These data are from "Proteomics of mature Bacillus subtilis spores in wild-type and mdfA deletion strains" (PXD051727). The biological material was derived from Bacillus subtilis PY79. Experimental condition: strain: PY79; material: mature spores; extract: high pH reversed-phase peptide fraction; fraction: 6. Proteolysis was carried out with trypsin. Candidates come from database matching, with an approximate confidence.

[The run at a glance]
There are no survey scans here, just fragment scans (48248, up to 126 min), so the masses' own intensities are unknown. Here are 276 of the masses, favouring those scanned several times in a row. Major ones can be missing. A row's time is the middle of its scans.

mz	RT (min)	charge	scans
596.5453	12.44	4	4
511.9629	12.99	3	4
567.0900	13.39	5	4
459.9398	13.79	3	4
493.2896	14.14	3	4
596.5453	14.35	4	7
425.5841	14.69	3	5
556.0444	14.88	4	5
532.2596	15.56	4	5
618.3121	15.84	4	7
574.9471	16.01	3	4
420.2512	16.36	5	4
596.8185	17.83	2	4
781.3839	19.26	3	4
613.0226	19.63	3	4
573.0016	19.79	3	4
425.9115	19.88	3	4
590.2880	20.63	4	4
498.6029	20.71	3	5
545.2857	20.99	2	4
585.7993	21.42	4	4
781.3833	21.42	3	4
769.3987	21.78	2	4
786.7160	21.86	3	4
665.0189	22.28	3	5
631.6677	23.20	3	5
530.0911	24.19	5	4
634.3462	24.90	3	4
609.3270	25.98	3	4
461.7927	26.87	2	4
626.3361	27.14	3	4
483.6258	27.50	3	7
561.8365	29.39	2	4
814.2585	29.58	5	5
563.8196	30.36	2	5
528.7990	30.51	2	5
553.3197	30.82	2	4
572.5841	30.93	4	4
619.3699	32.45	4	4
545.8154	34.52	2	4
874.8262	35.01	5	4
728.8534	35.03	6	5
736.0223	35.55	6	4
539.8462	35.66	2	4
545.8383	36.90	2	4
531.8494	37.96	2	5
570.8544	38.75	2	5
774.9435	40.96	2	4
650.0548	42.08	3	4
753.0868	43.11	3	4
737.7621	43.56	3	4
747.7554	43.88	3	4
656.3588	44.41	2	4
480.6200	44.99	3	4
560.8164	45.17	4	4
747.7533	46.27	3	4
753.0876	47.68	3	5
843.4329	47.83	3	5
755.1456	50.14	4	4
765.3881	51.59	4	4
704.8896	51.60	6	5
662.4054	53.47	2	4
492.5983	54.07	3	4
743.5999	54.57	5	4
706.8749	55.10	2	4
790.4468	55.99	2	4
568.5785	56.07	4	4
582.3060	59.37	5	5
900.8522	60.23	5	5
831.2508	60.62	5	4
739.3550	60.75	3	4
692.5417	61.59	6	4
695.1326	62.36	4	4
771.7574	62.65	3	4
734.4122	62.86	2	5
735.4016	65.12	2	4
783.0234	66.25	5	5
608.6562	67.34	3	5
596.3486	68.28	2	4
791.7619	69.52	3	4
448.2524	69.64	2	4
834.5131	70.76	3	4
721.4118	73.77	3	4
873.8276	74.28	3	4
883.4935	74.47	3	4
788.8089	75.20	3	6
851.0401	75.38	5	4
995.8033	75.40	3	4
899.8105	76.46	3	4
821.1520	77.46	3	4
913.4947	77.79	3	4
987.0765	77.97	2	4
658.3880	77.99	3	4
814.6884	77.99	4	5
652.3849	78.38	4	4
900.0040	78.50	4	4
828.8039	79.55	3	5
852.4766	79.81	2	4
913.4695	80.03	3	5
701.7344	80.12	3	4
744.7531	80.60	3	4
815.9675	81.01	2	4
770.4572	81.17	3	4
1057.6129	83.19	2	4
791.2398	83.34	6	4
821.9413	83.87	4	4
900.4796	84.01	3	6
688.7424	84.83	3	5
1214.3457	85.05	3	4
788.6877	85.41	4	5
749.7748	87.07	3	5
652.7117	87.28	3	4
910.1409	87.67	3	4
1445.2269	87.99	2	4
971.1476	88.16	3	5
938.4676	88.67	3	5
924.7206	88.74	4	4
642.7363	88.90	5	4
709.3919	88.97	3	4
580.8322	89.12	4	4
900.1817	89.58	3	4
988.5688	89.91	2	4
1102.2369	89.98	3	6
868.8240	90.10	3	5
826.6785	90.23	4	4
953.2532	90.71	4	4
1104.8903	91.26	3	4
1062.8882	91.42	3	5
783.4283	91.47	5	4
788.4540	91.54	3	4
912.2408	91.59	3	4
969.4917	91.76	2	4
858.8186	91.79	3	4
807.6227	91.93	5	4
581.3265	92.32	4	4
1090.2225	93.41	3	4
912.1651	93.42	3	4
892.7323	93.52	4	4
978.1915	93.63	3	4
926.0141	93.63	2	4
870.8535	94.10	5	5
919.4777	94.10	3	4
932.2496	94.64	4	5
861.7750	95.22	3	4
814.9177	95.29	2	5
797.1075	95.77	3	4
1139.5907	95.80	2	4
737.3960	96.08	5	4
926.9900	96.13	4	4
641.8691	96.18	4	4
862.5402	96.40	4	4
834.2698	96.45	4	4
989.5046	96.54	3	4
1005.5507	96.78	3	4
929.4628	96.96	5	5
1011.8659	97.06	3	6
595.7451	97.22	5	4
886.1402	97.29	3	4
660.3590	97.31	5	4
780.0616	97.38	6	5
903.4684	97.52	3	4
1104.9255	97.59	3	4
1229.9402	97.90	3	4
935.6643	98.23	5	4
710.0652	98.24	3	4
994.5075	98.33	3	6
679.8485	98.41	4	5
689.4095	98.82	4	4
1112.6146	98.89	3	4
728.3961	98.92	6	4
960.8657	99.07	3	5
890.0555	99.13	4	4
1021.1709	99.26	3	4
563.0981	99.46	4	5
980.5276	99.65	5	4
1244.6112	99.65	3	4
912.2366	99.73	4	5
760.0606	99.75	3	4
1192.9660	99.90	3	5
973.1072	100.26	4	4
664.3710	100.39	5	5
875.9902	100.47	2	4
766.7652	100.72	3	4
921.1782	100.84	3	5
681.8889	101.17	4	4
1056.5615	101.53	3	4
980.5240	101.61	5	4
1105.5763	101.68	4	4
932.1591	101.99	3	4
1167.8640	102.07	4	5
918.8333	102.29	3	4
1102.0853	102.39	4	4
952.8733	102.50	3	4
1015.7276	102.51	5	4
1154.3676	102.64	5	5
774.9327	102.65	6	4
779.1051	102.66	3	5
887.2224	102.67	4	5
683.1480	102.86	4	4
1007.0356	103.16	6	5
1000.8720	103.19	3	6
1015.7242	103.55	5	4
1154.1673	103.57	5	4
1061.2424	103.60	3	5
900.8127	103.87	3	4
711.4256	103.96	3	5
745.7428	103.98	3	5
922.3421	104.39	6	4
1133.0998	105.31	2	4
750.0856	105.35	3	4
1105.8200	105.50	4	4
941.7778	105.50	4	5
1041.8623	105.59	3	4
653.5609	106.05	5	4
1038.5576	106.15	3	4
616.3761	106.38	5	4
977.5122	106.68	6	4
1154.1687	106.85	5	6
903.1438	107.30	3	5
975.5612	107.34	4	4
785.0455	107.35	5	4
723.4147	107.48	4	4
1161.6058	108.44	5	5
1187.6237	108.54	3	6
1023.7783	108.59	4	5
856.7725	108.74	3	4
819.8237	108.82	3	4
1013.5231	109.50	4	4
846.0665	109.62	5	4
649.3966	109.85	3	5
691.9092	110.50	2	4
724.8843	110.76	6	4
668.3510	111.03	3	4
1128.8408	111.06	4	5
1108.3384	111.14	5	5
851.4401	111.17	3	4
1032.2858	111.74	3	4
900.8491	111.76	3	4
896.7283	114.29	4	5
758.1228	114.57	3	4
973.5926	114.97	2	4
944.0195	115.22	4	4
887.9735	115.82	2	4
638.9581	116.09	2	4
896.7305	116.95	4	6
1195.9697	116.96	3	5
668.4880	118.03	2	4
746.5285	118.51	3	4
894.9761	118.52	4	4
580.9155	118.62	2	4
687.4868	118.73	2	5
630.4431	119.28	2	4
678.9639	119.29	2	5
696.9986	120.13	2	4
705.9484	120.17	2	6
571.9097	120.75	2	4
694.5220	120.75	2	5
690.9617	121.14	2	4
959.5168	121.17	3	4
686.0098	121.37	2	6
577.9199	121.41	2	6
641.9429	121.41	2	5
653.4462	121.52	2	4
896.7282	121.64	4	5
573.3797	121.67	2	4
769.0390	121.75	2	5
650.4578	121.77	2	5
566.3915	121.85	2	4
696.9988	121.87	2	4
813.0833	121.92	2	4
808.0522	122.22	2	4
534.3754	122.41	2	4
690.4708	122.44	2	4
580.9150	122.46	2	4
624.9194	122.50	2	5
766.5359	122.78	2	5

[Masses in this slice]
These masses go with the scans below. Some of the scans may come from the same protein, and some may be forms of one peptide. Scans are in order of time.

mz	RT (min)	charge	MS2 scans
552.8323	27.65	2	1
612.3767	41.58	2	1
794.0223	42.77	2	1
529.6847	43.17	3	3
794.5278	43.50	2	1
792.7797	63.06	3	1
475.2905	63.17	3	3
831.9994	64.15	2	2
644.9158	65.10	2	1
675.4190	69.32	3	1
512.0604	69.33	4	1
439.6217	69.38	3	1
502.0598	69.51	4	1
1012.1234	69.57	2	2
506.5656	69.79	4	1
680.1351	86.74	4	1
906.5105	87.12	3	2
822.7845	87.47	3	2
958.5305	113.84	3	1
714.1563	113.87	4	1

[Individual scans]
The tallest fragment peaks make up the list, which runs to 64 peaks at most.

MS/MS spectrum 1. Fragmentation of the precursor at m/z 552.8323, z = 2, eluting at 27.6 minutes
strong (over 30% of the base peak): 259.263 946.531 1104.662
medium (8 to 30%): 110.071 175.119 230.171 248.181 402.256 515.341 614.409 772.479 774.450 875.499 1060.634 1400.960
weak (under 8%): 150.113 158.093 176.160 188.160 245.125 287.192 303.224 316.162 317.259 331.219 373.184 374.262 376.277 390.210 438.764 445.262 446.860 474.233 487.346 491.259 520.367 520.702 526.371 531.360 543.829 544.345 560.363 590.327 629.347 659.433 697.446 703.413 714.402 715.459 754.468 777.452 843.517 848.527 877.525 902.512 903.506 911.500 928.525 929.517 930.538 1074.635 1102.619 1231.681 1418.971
Interpretation: (tmt)-TAIVTGASR, probability 99%
From: 3-oxoacyl-[acyl-carrier-protein] reductase FabG (fabG, P51831)
Peak identities: {"y1-NH3": 158.093, "y1": 175.119, "cleaved tag": 230.171, "y2-NH3": 245.125, "a1": 303.224, "y3-NH3": 316.162, "b1": 331.219, "y4-NH3": 373.184, "a2": 374.262, "y4": 390.210, "b2": 402.256, "y5-NH3": 474.233, "a3": 487.346, "y5": 491.259, "b3": 515.341, "precursor-H2O²⁺": 543.829, "y6": 590.327, "b4": 614.409, "b5-H2O": 697.446, "y7": 703.413, "b5": 715.459, "b6-H2O": 754.468, "b6": 772.479, "y8": 774.450, "b7": 843.517, "precursor": 1104.662}

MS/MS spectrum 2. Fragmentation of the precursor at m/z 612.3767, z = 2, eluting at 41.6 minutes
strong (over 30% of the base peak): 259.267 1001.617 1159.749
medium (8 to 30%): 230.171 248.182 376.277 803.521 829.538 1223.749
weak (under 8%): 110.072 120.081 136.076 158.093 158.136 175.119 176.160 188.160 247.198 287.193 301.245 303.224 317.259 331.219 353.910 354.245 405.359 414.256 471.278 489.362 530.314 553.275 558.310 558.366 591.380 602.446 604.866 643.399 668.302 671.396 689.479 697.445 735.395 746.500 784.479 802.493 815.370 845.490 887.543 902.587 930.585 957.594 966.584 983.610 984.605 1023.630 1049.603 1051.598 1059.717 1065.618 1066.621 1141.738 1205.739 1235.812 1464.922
Interpretation: (tmt)-TM(ox)GSLLK(tmt), probability 90%
From: Uncharacterized MFS-type transporter YdgK (ydgK, P96709)
Peak identities: {"cleaved tag": 230.171, "a1": 303.224, "b1": 331.219, "y1": 376.277, "b2-CH4SO": 414.256, "b3-CH4SO": 471.278, "y2": 489.362, "b4-CH4SO": 558.310, "y3": 602.446, "b5-CH4SO": 671.396, "y4": 689.479, "b5": 735.395, "y5": 746.500, "b6-CH4SO": 784.479, "y6-CH4SO": 829.538, "precursor": 1223.749}

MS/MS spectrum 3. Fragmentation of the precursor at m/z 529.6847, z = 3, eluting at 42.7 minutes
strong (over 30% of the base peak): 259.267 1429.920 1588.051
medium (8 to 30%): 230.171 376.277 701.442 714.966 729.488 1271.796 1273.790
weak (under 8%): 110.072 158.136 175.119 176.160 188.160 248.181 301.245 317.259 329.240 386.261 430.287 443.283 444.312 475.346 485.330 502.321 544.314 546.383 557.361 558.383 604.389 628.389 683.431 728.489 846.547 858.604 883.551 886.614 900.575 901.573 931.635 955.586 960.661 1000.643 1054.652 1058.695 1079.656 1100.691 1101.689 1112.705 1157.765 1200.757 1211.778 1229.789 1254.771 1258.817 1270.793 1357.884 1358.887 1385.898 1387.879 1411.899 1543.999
Interpretation: (tmt)-VTVK(tmt)PEVK(tmt), probability 90%
From: Trigger factor (tig, P80698)
Peak identities: {"cleaved tag": 230.171, "a1": 301.245, "b1": 329.240, "y1": 376.277, "b2": 430.287, "y2": 475.346, "y3": 604.389, "y4-H2O": 683.431, "y4": 701.442, "b4": 886.614, "y5": 1058.695, "b6": 1112.705, "y6": 1157.765, "b7": 1211.778, "y7": 1258.817}

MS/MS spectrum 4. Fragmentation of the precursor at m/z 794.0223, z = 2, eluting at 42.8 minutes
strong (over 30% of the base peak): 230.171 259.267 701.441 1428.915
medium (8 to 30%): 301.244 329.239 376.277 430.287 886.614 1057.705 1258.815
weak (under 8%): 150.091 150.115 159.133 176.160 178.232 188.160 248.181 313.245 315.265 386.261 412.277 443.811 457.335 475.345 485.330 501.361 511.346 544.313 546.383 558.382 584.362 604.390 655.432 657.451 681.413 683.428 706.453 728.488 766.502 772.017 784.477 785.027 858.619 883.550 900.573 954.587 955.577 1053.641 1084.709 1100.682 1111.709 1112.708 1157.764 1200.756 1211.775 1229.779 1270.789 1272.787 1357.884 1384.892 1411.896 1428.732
The same neutral mass as scan 3, at another charge and at about the same time. The peaks in common include that scan's b6, b7, y1, y2, y3, y4, y6 and y7.
Interpretation: (tmt)-VTVK(tmt)PEVK(tmt), probability 99%
From: Trigger factor (tig, P80698)
Peak identities: {"cleaved tag": 230.171, "a1": 301.244, "b1": 329.239, "y1": 376.277, "b2-H2O": 412.277, "b2": 430.287, "b4²⁺": 443.811, "y2-H2O": 457.335, "y2": 475.345, "a3": 501.361, "b3-H2O": 511.346, "int TVK(tmt)": 558.382, "int K(tmt)PE": 584.362, "y3": 604.390, "int TVK(tmt)P": 655.432, "y4-H2O": 683.428, "y4": 701.441, "precursor-H2O²⁺": 785.027, "a4": 858.619, "b4": 886.614, "a6": 1084.709, "b6": 1112.708, "y6": 1157.764, "b7": 1211.775, "y7": 1258.815}

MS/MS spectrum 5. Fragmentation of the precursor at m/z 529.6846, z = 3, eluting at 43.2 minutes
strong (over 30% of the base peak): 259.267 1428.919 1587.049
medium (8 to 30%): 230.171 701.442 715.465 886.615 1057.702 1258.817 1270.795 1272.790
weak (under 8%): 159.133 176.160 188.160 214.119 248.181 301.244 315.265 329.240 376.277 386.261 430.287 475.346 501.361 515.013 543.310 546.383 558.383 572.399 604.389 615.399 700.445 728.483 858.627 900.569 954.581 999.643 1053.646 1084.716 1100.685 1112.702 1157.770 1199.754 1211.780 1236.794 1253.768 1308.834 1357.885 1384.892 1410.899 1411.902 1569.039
The same precursor as scan 3. Recurring here: scan 3's b6, b7, y1, y2, y3, y4, y6 and y7.
Interpretation: (tmt)-VTVK(tmt)PEVK(tmt), probability 99%
From: Trigger factor (tig, P80698)
Peak identities: {"cleaved tag": 230.171, "a1": 301.244, "b1": 329.240, "y1": 376.277, "b2": 430.287, "y2": 475.346, "a3": 501.361, "y3": 604.389, "y4": 701.442, "b4": 886.615, "a6": 1084.716, "b6": 1112.702, "y6": 1157.770, "b7": 1211.780, "y7": 1258.817, "precursor": 1587.049}

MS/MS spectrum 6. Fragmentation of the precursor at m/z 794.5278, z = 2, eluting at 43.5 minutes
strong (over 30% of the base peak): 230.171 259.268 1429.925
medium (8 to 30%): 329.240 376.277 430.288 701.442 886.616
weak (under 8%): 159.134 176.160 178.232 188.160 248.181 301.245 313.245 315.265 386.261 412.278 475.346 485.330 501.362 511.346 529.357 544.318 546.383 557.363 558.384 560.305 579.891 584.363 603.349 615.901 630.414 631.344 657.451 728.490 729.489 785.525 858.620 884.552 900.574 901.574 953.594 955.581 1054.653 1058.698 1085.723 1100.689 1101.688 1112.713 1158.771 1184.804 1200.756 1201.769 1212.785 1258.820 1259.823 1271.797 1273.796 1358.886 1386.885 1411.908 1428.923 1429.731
Interpretation: (tmt)-VTVK(tmt)PEVK(tmt) via the M+1 peak, probability 99%
From: Trigger factor (tig, P80698)
Peak identities: {"cleaved tag": 230.171, "a1": 301.245, "b1": 329.240, "y1": 376.277, "b2-H2O": 412.278, "b2": 430.288, "y2": 475.346, "a3": 501.362, "b3-H2O": 511.346, "b3": 529.357, "int TVK(tmt)": 558.384, "int K(tmt)PE": 584.363, "y4": 701.442, "a4": 858.620, "b4": 886.616, "y5": 1058.698, "b6": 1112.713, "y7": 1258.820, "y7 iso1": 1259.823}

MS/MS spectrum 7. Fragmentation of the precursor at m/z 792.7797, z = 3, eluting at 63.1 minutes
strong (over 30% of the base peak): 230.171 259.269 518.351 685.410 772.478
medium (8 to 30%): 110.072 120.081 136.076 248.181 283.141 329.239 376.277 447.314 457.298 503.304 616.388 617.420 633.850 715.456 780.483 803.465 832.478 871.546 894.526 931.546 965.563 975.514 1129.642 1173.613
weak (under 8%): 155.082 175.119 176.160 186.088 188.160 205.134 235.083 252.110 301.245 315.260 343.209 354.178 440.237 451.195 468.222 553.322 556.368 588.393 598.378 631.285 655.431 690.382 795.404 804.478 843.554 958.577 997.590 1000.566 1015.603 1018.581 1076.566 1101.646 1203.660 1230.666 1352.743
Interpretation: (tmt)-VSSIVGVSGNPGQANYVAAK(tmt), probability 99%
From: 3-oxoacyl-[acyl-carrier-protein] reductase FabG (fabG, P51831)
Peak identities: {"imm(Y)": 136.076, "cleaved tag": 230.171, "int PGQ": 283.141, "a1": 301.245, "b1": 329.239, "int PGQA": 354.178, "y1": 376.277, "y2": 447.314, "int PGQAN": 468.222, "b3": 503.304, "y3": 518.351, "a4": 588.393, "b4-H2O": 598.378, "b4": 616.388, "y4": 617.420, "int PGQANY": 631.285, "b5": 715.456, "b6": 772.478, "y5": 780.483, "a7": 843.554, "b7": 871.546, "y6": 894.526, "b8": 958.577, "y7": 965.563, "b9-H2O": 997.590, "b9": 1015.603, "a10": 1101.646, "b10": 1129.642, "y10-NH3": 1230.666}

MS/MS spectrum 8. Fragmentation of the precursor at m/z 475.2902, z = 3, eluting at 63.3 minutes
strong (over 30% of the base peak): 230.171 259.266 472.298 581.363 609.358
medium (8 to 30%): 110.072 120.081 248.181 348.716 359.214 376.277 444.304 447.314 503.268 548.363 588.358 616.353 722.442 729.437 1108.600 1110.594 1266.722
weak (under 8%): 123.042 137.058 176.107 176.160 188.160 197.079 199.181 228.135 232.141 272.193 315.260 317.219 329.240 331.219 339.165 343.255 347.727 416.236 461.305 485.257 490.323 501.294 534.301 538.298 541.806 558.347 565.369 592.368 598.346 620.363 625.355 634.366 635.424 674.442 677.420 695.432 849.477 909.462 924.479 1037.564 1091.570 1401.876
Interpretation: (tmt)-GESLIFTAK(tmt), probability 95%
From: Trigger factor (tig, P80698)
Peak identities: {"imm(F)": 120.081, "cleaved tag": 230.171, "y1": 376.277, "b2": 416.236, "y2": 447.314, "y6²⁺": 461.305, "b3-H2O": 485.257, "b3": 503.268, "y3": 548.363, "a4": 588.358, "b4-H2O": 598.346, "b4": 616.353, "y4-H2O": 677.420, "y4": 695.432, "b5": 729.437}

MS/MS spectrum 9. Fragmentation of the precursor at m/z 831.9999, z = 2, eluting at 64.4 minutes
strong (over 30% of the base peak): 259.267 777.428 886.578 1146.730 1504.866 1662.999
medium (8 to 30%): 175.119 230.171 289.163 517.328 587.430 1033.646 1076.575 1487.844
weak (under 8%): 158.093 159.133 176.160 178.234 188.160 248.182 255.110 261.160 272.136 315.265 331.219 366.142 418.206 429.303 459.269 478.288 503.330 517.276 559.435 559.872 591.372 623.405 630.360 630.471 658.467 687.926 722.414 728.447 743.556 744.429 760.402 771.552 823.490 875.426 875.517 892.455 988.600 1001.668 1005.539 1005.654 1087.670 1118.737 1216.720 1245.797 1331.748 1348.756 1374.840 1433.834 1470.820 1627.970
Interpretation: (tmt)-K(tmt)AIDFLVENR, probability 99%
From: Trigger factor (tig, P80698)
Peak identities: {"y1-NH3": 158.093, "y1": 175.119, "cleaved tag": 230.171, "int FL": 261.160, "y2-NH3": 272.136, "y2": 289.163, "y3": 418.206, "y4": 517.276, "b5²⁺": 517.328, "a1": 559.435, "b1": 587.430, "b7²⁺": 623.405, "y5": 630.360, "a2": 630.471, "b2": 658.467, "b8²⁺": 687.926, "a3": 743.556, "y6-NH3": 760.402, "b3": 771.552, "y6": 777.428, "precursor-NH3²⁺": 823.490, "y7-NH3": 875.426, "b4": 886.578, "y7": 892.455, "y8": 1005.539, "a5": 1005.654, "b5": 1033.646, "y9": 1076.575, "a6": 1118.737, "b6": 1146.730, "b7": 1245.797, "b8": 1374.840, "precursor": 1662.999}

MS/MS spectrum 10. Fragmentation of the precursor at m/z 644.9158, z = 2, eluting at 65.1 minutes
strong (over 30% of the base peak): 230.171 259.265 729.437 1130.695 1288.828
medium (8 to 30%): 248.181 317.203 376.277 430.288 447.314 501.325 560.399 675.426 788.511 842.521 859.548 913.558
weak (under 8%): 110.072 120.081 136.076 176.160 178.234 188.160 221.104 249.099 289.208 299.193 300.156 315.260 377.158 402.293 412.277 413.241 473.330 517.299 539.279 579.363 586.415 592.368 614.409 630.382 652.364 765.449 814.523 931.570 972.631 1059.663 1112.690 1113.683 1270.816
Interpretation: (tmt)-SIALDLAK(tmt), probability 99%
From: 3-oxoacyl-[acyl-carrier-protein] reductase FabG (fabG, P51831)
Peak identities: {"cleaved tag": 230.171, "a1": 289.208, "int ALD": 300.156, "b1": 317.203, "y1": 376.277, "a2": 402.293, "b2-H2O": 412.277, "int IALD": 413.241, "b2": 430.288, "y2": 447.314, "a3": 473.330, "b3": 501.325, "y3": 560.399, "a4": 586.415, "b4": 614.409, "y4": 675.426, "b5": 729.437, "y5": 788.511, "a6": 814.523, "b6": 842.521, "y6": 859.548, "b7": 913.558, "y7": 972.631, "precursor": 1288.828}

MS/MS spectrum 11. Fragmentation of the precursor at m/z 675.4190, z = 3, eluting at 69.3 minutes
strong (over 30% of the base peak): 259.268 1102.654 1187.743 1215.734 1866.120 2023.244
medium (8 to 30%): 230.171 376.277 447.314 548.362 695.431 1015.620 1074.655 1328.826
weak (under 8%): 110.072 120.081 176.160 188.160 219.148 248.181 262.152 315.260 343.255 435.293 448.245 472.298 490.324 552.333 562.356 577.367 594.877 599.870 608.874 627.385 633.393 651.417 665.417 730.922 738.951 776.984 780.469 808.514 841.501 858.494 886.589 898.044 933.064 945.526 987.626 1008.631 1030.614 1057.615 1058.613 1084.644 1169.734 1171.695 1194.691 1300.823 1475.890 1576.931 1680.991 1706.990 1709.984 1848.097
Interpretation: (tmt)-IEK(tmt)GESLIFTAK(tmt) via the M+1 peak, probability 99%
From: Trigger factor (tig, P80698)
Peak identities: {"imm(F)": 120.081, "cleaved tag": 230.171, "a1": 315.260, "b1": 343.255, "y1": 376.277, "y2": 447.314, "b2": 472.298, "y3": 548.362, "y4": 695.431, "y5": 808.514, "a5": 987.626, "y7": 1008.631, "b5": 1015.620, "a6": 1074.655, "b6-H2O": 1084.644, "b6": 1102.654, "a7": 1187.743, "y9": 1194.691, "b7": 1215.734, "a8": 1300.823, "b8": 1328.826, "b9": 1475.890, "b10": 1576.931, "y11": 1680.991, "precursor": 2023.244}

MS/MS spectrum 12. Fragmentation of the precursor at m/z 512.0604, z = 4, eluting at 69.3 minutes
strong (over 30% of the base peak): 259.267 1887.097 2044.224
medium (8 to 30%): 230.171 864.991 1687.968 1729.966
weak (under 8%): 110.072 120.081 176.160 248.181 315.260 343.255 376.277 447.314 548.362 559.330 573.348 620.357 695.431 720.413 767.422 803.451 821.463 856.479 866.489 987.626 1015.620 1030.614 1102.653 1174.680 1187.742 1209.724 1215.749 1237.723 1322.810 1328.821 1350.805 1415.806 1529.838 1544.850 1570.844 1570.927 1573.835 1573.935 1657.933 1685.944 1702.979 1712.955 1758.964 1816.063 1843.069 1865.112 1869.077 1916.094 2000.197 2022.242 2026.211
Interpretation: not identified

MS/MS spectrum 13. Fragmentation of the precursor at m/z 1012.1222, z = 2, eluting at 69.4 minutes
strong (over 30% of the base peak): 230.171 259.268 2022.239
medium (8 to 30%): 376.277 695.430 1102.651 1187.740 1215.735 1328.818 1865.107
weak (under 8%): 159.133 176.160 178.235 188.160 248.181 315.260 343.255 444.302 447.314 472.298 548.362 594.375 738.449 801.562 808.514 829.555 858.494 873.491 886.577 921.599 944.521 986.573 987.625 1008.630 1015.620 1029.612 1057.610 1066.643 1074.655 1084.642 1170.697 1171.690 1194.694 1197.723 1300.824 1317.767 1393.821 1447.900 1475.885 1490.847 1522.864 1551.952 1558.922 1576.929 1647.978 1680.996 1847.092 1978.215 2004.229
Against scan 8, the neutral mass is about 599.38 Da heavier. Shared peaks include that scan's y1, y2, y3 and y4. Shifted by that mass: that scan's b2 to 1015.620 (b5 here), b3 to 1102.651 (b6 here), b4 to 1215.735 (b7 here), b5 to 1328.818 (b8 here).
Interpretation: (tmt)-IEK(tmt)GESLIFTAK(tmt), probability 99%
From: Trigger factor (tig, P80698)
Peak identities: {"cleaved tag": 230.171, "a1": 315.260, "b1": 343.255, "y1": 376.277, "a2": 444.302, "y2": 447.314, "b2": 472.298, "y3": 548.362, "y4": 695.430, "b9²⁺": 738.449, "a3": 801.562, "y5": 808.514, "b3": 829.555, "b4": 886.577, "y6": 921.599, "a5": 987.625, "y7": 1008.630, "b5": 1015.620, "a6": 1074.655, "b6-H2O": 1084.642, "b6": 1102.651, "a7": 1187.740, "y9": 1194.694, "b7-H2O": 1197.723, "b7": 1215.735, "a8": 1300.824, "b8": 1328.818, "a9": 1447.900, "b9": 1475.885, "y10": 1551.952, "b10-H2O": 1558.922, "b10": 1576.929, "b11": 1647.978, "y11": 1680.996}

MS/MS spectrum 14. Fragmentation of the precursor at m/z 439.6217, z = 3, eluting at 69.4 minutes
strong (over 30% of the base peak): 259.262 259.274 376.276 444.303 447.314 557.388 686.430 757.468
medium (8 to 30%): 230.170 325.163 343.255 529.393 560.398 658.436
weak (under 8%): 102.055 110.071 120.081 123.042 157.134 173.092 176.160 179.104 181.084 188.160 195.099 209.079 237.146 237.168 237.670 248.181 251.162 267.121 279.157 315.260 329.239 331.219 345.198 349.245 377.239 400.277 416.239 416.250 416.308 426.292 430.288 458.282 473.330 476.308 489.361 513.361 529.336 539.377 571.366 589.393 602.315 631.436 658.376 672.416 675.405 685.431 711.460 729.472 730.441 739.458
Interpretation: (tmt)-LTLEAIAK(tmt), probability 99%
From: Trigger factor (tig, P80698)
Peak identities: {"imm(E)": 102.055, "cleaved tag": 230.170, "a1": 315.260, "b1": 343.255, "y1": 376.276, "a2": 416.308, "b2-H2O": 426.292, "y2-NH3": 430.288, "b2": 444.303, "y2": 447.314, "a3": 529.393, "b3-H2O": 539.377, "b3": 557.388, "y3": 560.398, "y4": 631.436, "a4": 658.436, "b4": 686.430, "a5": 729.472, "b5-H2O": 739.458, "b5": 757.468}

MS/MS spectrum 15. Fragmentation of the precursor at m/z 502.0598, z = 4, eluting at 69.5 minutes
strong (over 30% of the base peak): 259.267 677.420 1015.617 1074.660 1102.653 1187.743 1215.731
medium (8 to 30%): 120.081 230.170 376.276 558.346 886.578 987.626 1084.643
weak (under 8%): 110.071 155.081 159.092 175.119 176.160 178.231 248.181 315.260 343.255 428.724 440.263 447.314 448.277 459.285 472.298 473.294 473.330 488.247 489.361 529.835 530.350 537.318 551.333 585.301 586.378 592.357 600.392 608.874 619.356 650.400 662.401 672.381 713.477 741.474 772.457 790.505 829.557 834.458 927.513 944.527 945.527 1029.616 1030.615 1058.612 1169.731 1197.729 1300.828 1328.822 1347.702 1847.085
Compared with scan 13, the neutral mass is about 18.02 Da lighter. Shared peaks include scan 13's b3, b4, b5, b6, b7, b8, y1 and y2. Moved by the same mass: that scan's y3 to 530.350, y4 to 677.420, y5 to 790.505.
Interpretation: (tmt)-IEK(tmt)GESLIFT(-h2o)AK(tmt), probability 90%
From: Trigger factor (tig, P80698)
Peak identities: {"imm(F)": 120.081, "int T(-h2o)A": 155.081, "cleaved tag": 230.170, "a1": 315.260, "b1": 343.255, "y1": 376.276, "y2": 447.314, "b2": 472.298, "y3": 530.350, "y8-H2O²⁺": 551.333, "y4": 677.420, "y5": 790.505, "b3": 829.557, "b4": 886.578, "a5": 987.626, "b5": 1015.617, "a6": 1074.660, "b6-H2O": 1084.643, "b6": 1102.653, "a7": 1187.743, "b7-H2O": 1197.729, "b7": 1215.731, "a8": 1300.828, "b8": 1328.822}

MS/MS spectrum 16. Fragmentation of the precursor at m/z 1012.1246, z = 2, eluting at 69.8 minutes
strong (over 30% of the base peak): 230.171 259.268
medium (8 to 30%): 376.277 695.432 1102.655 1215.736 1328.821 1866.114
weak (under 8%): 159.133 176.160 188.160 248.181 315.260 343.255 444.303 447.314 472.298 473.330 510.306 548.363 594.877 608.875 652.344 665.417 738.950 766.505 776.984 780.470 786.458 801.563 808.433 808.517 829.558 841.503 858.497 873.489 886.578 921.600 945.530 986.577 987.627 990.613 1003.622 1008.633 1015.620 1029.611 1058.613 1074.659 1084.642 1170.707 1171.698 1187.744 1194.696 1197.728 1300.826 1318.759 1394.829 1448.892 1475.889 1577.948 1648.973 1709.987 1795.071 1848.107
Same precursor as scan 13 and at about the same time. Recurring here: that scan's y1, y2, y3, y4, y5, y6, y7 and y9.
Interpretation: (tmt)-IEK(tmt)GESLIFTAK(tmt), probability 99%
From: Trigger factor (tig, P80698)
Peak identities: {"cleaved tag": 230.171, "a1": 315.260, "b1": 343.255, "y1": 376.277, "a2": 444.303, "y2": 447.314, "b2": 472.298, "y3": 548.363, "y4": 695.432, "a3": 801.563, "y5": 808.517, "b3": 829.558, "b4": 886.578, "y6": 921.600, "a5": 987.627, "y7-H2O": 990.613, "precursor-NH3²⁺": 1003.622, "y7": 1008.633, "b5": 1015.620, "a6": 1074.659, "b6-H2O": 1084.642, "b6": 1102.655, "a7": 1187.744, "y9": 1194.696, "b7-H2O": 1197.728, "b7": 1215.736, "a8": 1300.826, "b8": 1328.821, "b9": 1475.889}

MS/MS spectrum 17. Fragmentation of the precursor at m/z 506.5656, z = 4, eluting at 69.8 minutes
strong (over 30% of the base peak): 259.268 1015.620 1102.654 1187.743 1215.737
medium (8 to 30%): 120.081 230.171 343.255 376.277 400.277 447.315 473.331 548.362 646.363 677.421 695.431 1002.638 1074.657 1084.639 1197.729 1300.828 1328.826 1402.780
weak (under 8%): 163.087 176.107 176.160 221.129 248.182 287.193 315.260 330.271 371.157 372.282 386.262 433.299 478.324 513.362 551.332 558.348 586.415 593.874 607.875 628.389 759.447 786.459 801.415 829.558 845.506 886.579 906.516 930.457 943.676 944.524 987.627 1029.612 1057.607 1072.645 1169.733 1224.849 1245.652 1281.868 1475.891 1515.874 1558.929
The same neutral mass as scan 16, in a different charge state and at about the same time. The peaks in common include that scan's b6, b7, b8, b9, y1, y2, y3 and y4.
Interpretation: (tmt)-IEK(tmt)GESLIFTAK(tmt), probability 99%
From: Trigger factor (tig, P80698)
Peak identities: {"imm(F)": 120.081, "cleaved tag": 230.171, "a1": 315.260, "b1": 343.255, "y1": 376.277, "y2": 447.315, "y3": 548.362, "y4-H2O": 677.421, "y4": 695.431, "b3": 829.558, "b4": 886.579, "a5": 987.627, "b5": 1015.620, "a6": 1074.657, "b6-H2O": 1084.639, "b6": 1102.654, "a7": 1187.743, "b7-H2O": 1197.729, "b7": 1215.737, "a8": 1300.828, "b8": 1328.826, "b9": 1475.891, "b10-H2O": 1558.929}

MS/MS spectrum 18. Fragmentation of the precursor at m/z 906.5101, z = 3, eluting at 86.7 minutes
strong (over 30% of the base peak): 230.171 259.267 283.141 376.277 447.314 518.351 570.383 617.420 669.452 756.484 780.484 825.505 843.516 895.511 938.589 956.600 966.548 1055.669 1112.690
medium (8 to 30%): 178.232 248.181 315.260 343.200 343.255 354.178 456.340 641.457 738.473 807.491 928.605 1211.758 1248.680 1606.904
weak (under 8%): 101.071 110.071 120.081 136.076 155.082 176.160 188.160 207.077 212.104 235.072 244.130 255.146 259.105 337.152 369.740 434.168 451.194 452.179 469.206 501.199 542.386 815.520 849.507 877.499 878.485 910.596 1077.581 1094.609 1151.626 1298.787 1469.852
Against scan 7, this peptide measures about 341.19 Da heavier. The peaks in common include scan 7's y1, y2, y3, y4 and y5.
Interpretation: (tmt)-IINVSSIVGVSGNPGQAN(deam)YVAAK(tmt), probability 99%
From: 3-oxoacyl-[acyl-carrier-protein] reductase FabG (fabG, P51831)
Peak identities: {"imm(Q)": 101.071, "imm(Y)": 136.076, "int PG": 155.082, "int NP": 212.104, "cleaved tag": 230.171, "int GVS": 244.130, "int SGN": 259.105, "int PGQ": 283.141, "a1": 315.260, "int VGVS": 343.200, "b1": 343.255, "int PGQA": 354.178, "y1": 376.277, "y2": 447.314, "b2": 456.340, "int PGQAN(deam)": 469.206, "y3": 518.351, "a3": 542.386, "b3": 570.383, "y4": 617.420, "a4": 641.457, "b4": 669.452, "b5-H2O": 738.473, "b5": 756.484, "y5": 780.484, "a6": 815.520, "b6-H2O": 825.505, "b6": 843.516, "y6-NH3": 878.485, "y6": 895.511, "a7": 928.605, "b7-H2O": 938.589, "b7": 956.600, "y7": 966.548, "b8": 1055.669, "y8-NH3": 1077.581, "y8": 1094.609, "b9": 1112.690, "y9": 1151.626, "b10": 1211.758, "y10": 1248.680, "b11": 1298.787, "b13": 1469.852, "b15-NH3": 1606.904}

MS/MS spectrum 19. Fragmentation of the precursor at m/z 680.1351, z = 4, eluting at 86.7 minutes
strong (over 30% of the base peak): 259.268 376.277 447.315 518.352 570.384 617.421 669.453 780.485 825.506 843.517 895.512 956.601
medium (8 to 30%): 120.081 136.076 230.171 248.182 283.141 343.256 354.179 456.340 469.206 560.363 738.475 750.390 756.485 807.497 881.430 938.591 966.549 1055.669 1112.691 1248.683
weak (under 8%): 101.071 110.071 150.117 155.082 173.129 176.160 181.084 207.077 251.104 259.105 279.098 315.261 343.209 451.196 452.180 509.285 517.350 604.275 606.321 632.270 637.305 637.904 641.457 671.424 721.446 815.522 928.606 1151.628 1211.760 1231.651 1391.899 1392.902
Same neutral mass as scan 18, at another charge and at about the same time. Shared peaks include that scan's y2, y3, y4, y5, y6, y7, y9 and y10.
Interpretation: (tmt)-IINVSSIVGVSGNPGQAN(deam)YVAAK(tmt), probability 99%
From: 3-oxoacyl-[acyl-carrier-protein] reductase FabG (fabG, P51831)
Peak identities: {"imm(Q)": 101.071, "imm(Y)": 136.076, "int PG": 155.082, "cleaved tag": 230.171, "int N(deam)Y-CO": 251.104, "int SGN": 259.105, "int N(deam)Y": 279.098, "int PGQ": 283.141, "a1": 315.261, "b1": 343.256, "int PGQA": 354.179, "y1": 376.277, "y2": 447.315, "b2": 456.340, "int PGQAN(deam)": 469.206, "y3": 518.352, "b3": 570.384, "y4": 617.421, "int PGQAN(deam)Y": 632.270, "a4": 641.457, "b4": 669.453, "b5-H2O": 738.475, "b5": 756.485, "y5": 780.485, "a6": 815.522, "b6-H2O": 825.506, "b6": 843.517, "y6": 895.512, "a7": 928.606, "b7-H2O": 938.591, "b7": 956.601, "y7": 966.549, "b8": 1055.669, "b9": 1112.691, "y9": 1151.628, "b10": 1211.760, "y10-NH3": 1231.651, "y10": 1248.683}

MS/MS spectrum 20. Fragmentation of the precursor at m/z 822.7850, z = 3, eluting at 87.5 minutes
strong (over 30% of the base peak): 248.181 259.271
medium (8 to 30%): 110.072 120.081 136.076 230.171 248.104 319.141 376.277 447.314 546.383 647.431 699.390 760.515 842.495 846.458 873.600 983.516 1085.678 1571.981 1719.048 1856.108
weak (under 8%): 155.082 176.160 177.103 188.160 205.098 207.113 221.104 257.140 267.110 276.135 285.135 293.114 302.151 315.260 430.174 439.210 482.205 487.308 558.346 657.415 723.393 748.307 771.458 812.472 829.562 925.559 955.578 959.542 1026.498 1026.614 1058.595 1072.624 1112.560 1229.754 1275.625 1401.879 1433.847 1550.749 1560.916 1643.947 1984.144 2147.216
Interpretation: (tmt)-NITVNAIAPGFISTDMTDK(tmt), probability 99%
From: 3-oxoacyl-[acyl-carrier-protein] reductase FabG (fabG, P51831)
Peak identities: {"imm(F)": 120.081, "cleaved tag": 230.171, "y1": 376.277, "b3": 558.346, "b4": 657.415, "y4": 723.393, "b5": 771.458, "b6": 842.495, "b7": 955.578, "y7": 1026.498, "b8": 1026.614}

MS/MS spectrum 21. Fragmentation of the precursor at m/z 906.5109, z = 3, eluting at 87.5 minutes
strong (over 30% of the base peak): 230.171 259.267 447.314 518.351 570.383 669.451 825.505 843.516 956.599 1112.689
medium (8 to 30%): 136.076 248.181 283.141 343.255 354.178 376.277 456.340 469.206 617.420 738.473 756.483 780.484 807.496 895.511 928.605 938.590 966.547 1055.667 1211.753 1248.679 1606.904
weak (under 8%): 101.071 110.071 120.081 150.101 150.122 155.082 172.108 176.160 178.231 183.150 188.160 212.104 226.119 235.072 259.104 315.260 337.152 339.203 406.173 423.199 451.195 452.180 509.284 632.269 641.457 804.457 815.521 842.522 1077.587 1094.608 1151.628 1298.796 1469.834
The same neutral mass as scan 19, at another charge. Shared peaks include that scan's y2, y3, y4, y5, y6, y7, y9 and y10.
Interpretation: (tmt)-IINVSSIVGVSGNPGQAN(deam)YVAAK(tmt), probability 99%
From: 3-oxoacyl-[acyl-carrier-protein] reductase FabG (fabG, P51831)
Peak identities: {"imm(Q)": 101.071, "imm(Y)": 136.076, "int PG": 155.082, "int NP": 212.104, "cleaved tag": 230.171, "int SGN": 259.104, "int PGQ": 283.141, "a1": 315.260, "b1": 343.255, "int PGQA": 354.178, "y1": 376.277, "y2": 447.314, "b2": 456.340, "int PGQAN(deam)": 469.206, "y3": 518.351, "b3": 570.383, "y4": 617.420, "int PGQAN(deam)Y": 632.269, "a4": 641.457, "b4": 669.451, "b5-H2O": 738.473, "b5": 756.483, "y5": 780.484, "a6": 815.521, "b6-H2O": 825.505, "b6": 843.516, "y6": 895.511, "a7": 928.605, "b7-H2O": 938.590, "b7": 956.599, "y7": 966.547, "b8": 1055.667, "y8-NH3": 1077.587, "y8": 1094.608, "b9": 1112.689, "y9": 1151.628, "b10": 1211.753, "y10": 1248.679, "b11": 1298.796, "b15-NH3": 1606.904}

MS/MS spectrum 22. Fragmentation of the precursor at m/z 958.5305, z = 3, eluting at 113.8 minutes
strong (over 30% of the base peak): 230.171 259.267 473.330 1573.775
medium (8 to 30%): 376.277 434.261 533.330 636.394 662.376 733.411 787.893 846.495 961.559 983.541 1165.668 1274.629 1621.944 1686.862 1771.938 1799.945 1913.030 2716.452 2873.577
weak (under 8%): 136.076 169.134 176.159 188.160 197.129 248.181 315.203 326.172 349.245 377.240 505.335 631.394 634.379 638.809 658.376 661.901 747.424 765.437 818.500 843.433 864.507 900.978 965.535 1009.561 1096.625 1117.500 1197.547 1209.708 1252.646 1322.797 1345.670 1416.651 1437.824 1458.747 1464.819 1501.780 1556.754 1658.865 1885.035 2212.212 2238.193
Interpretation: (tmt)-FGVEALYQDALDILLPVEYPK(tmt) + a sodium ion in place of a proton (+21.982 Da) (site open), probability 90%
From: Trigger factor (tig, P80698)
Peak identities: {"imm(Y)": 136.076, "int PV-CO": 169.134, "int PV": 197.129, "cleaved tag": 230.171, "int PVE": 326.172, "a1": 349.245, "y1": 376.277, "b1": 377.240, "b2": 434.261, "y2": 473.330, "a3": 505.335, "b3": 533.330, "a4": 634.379, "y3": 636.394, "b4": 662.376, "b5": 733.411, "y4-H2O": 747.424, "y4": 765.437, "a6": 818.500, "b6": 846.495, "y5": 864.507, "y6": 961.559, "b7": 1009.561, "b9": 1274.629, "b10": 1345.670, "b11": 1458.747, "b12-NH3": 1556.754, "b12": 1573.775, "a13": 1658.865, "b13": 1686.862, "b14": 1799.945, "a15": 1885.035, "b15": 1913.030, "y17": 2212.212, "b18": 2238.193, "precursor": 2873.577}

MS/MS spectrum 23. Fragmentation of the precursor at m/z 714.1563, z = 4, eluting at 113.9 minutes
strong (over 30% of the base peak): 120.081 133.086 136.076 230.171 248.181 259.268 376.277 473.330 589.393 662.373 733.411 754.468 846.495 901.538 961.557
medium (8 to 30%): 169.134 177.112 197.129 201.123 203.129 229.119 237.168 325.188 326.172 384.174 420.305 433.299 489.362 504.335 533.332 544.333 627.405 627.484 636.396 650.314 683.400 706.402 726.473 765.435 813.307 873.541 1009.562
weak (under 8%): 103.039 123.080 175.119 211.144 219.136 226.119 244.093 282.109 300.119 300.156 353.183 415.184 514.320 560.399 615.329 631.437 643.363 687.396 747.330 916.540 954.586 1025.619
Interpretation: (tmt)-FGVEALYQDALDILLPVEYPK(tmt) via the M+2 peak, probability 98%
From: Trigger factor (tig, P80698)
Peak identities: {"imm(F)": 120.081, "imm(Y)": 136.076, "cleaved tag": 230.171, "y2²⁺": 237.168, "int VEA": 300.156, "int PVE": 326.172, "y1": 376.277, "int DALD": 415.184, "y2": 473.330, "b3": 533.332, "y3": 636.396, "b4": 662.373, "b5": 733.411, "y4": 765.435, "b6": 846.495, "y6": 961.557, "b7": 1009.562}

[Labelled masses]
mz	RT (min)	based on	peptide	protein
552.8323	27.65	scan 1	(tmt)-TAIVTGASR	fabG
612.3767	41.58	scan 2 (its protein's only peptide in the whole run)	(tmt)-TM(ox)GSLLK(tmt)	ydgK (rests on one peptide)
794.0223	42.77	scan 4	(tmt)-VTVK(tmt)PEVK(tmt)	tig
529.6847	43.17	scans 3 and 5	(tmt)-VTVK(tmt)PEVK(tmt)	tig
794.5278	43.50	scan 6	(tmt)-VTVK(tmt)PEVK(tmt) via the M+1 peak	tig
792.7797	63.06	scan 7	(tmt)-VSSIVGVSGNPGQANYVAAK(tmt)	fabG
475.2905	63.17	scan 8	(tmt)-GESLIFTAK(tmt)	tig
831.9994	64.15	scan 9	(tmt)-K(tmt)AIDFLVENR	tig
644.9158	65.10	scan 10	(tmt)-SIALDLAK(tmt)	fabG
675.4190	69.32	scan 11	(tmt)-IEK(tmt)GESLIFTAK(tmt) via the M+1 peak	tig
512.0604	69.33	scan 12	unlabelled	-
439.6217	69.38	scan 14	(tmt)-LTLEAIAK(tmt)	tig
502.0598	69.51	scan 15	(tmt)-IEK(tmt)GESLIFT(-h2o)AK(tmt)	tig
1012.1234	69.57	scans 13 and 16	(tmt)-IEK(tmt)GESLIFTAK(tmt)	tig
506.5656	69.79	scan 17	(tmt)-IEK(tmt)GESLIFTAK(tmt)	tig
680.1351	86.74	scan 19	(tmt)-IINVSSIVGVSGNPGQAN(deam)YVAAK(tmt)	fabG
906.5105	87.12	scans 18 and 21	(tmt)-IINVSSIVGVSGNPGQAN(deam)YVAAK(tmt)	fabG
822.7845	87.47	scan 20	(tmt)-NITVNAIAPGFISTDMTDK(tmt)	fabG
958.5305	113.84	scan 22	(tmt)-FGVEALYQDALDILLPVEYPK(tmt), carrying a sodium ion in place of a proton (+21.982 Da) at an undetermined site	tig
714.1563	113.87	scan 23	(tmt)-FGVEALYQDALDILLPVEYPK(tmt) via the M+2 peak	tig

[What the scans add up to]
- Scans 1, 7, 10, 18, 19, 20 and 21: 5 peptides of 3-oxoacyl-[acyl-carrier-protein] reductase FabG (fabG, P51831). These scans cover residues 6-14, 19-26, 136-158 and 176-194 of its 246 residues.
- Scans 3, 4, 5, 6, 8, 9, 11, 13, 14, 15, 16, 17, 22 and 23: 6 peptides of Trigger factor (tig, P80698). These scans cover residues 58-78, 98-117, 361-368 and 415-424 of its 424 residues.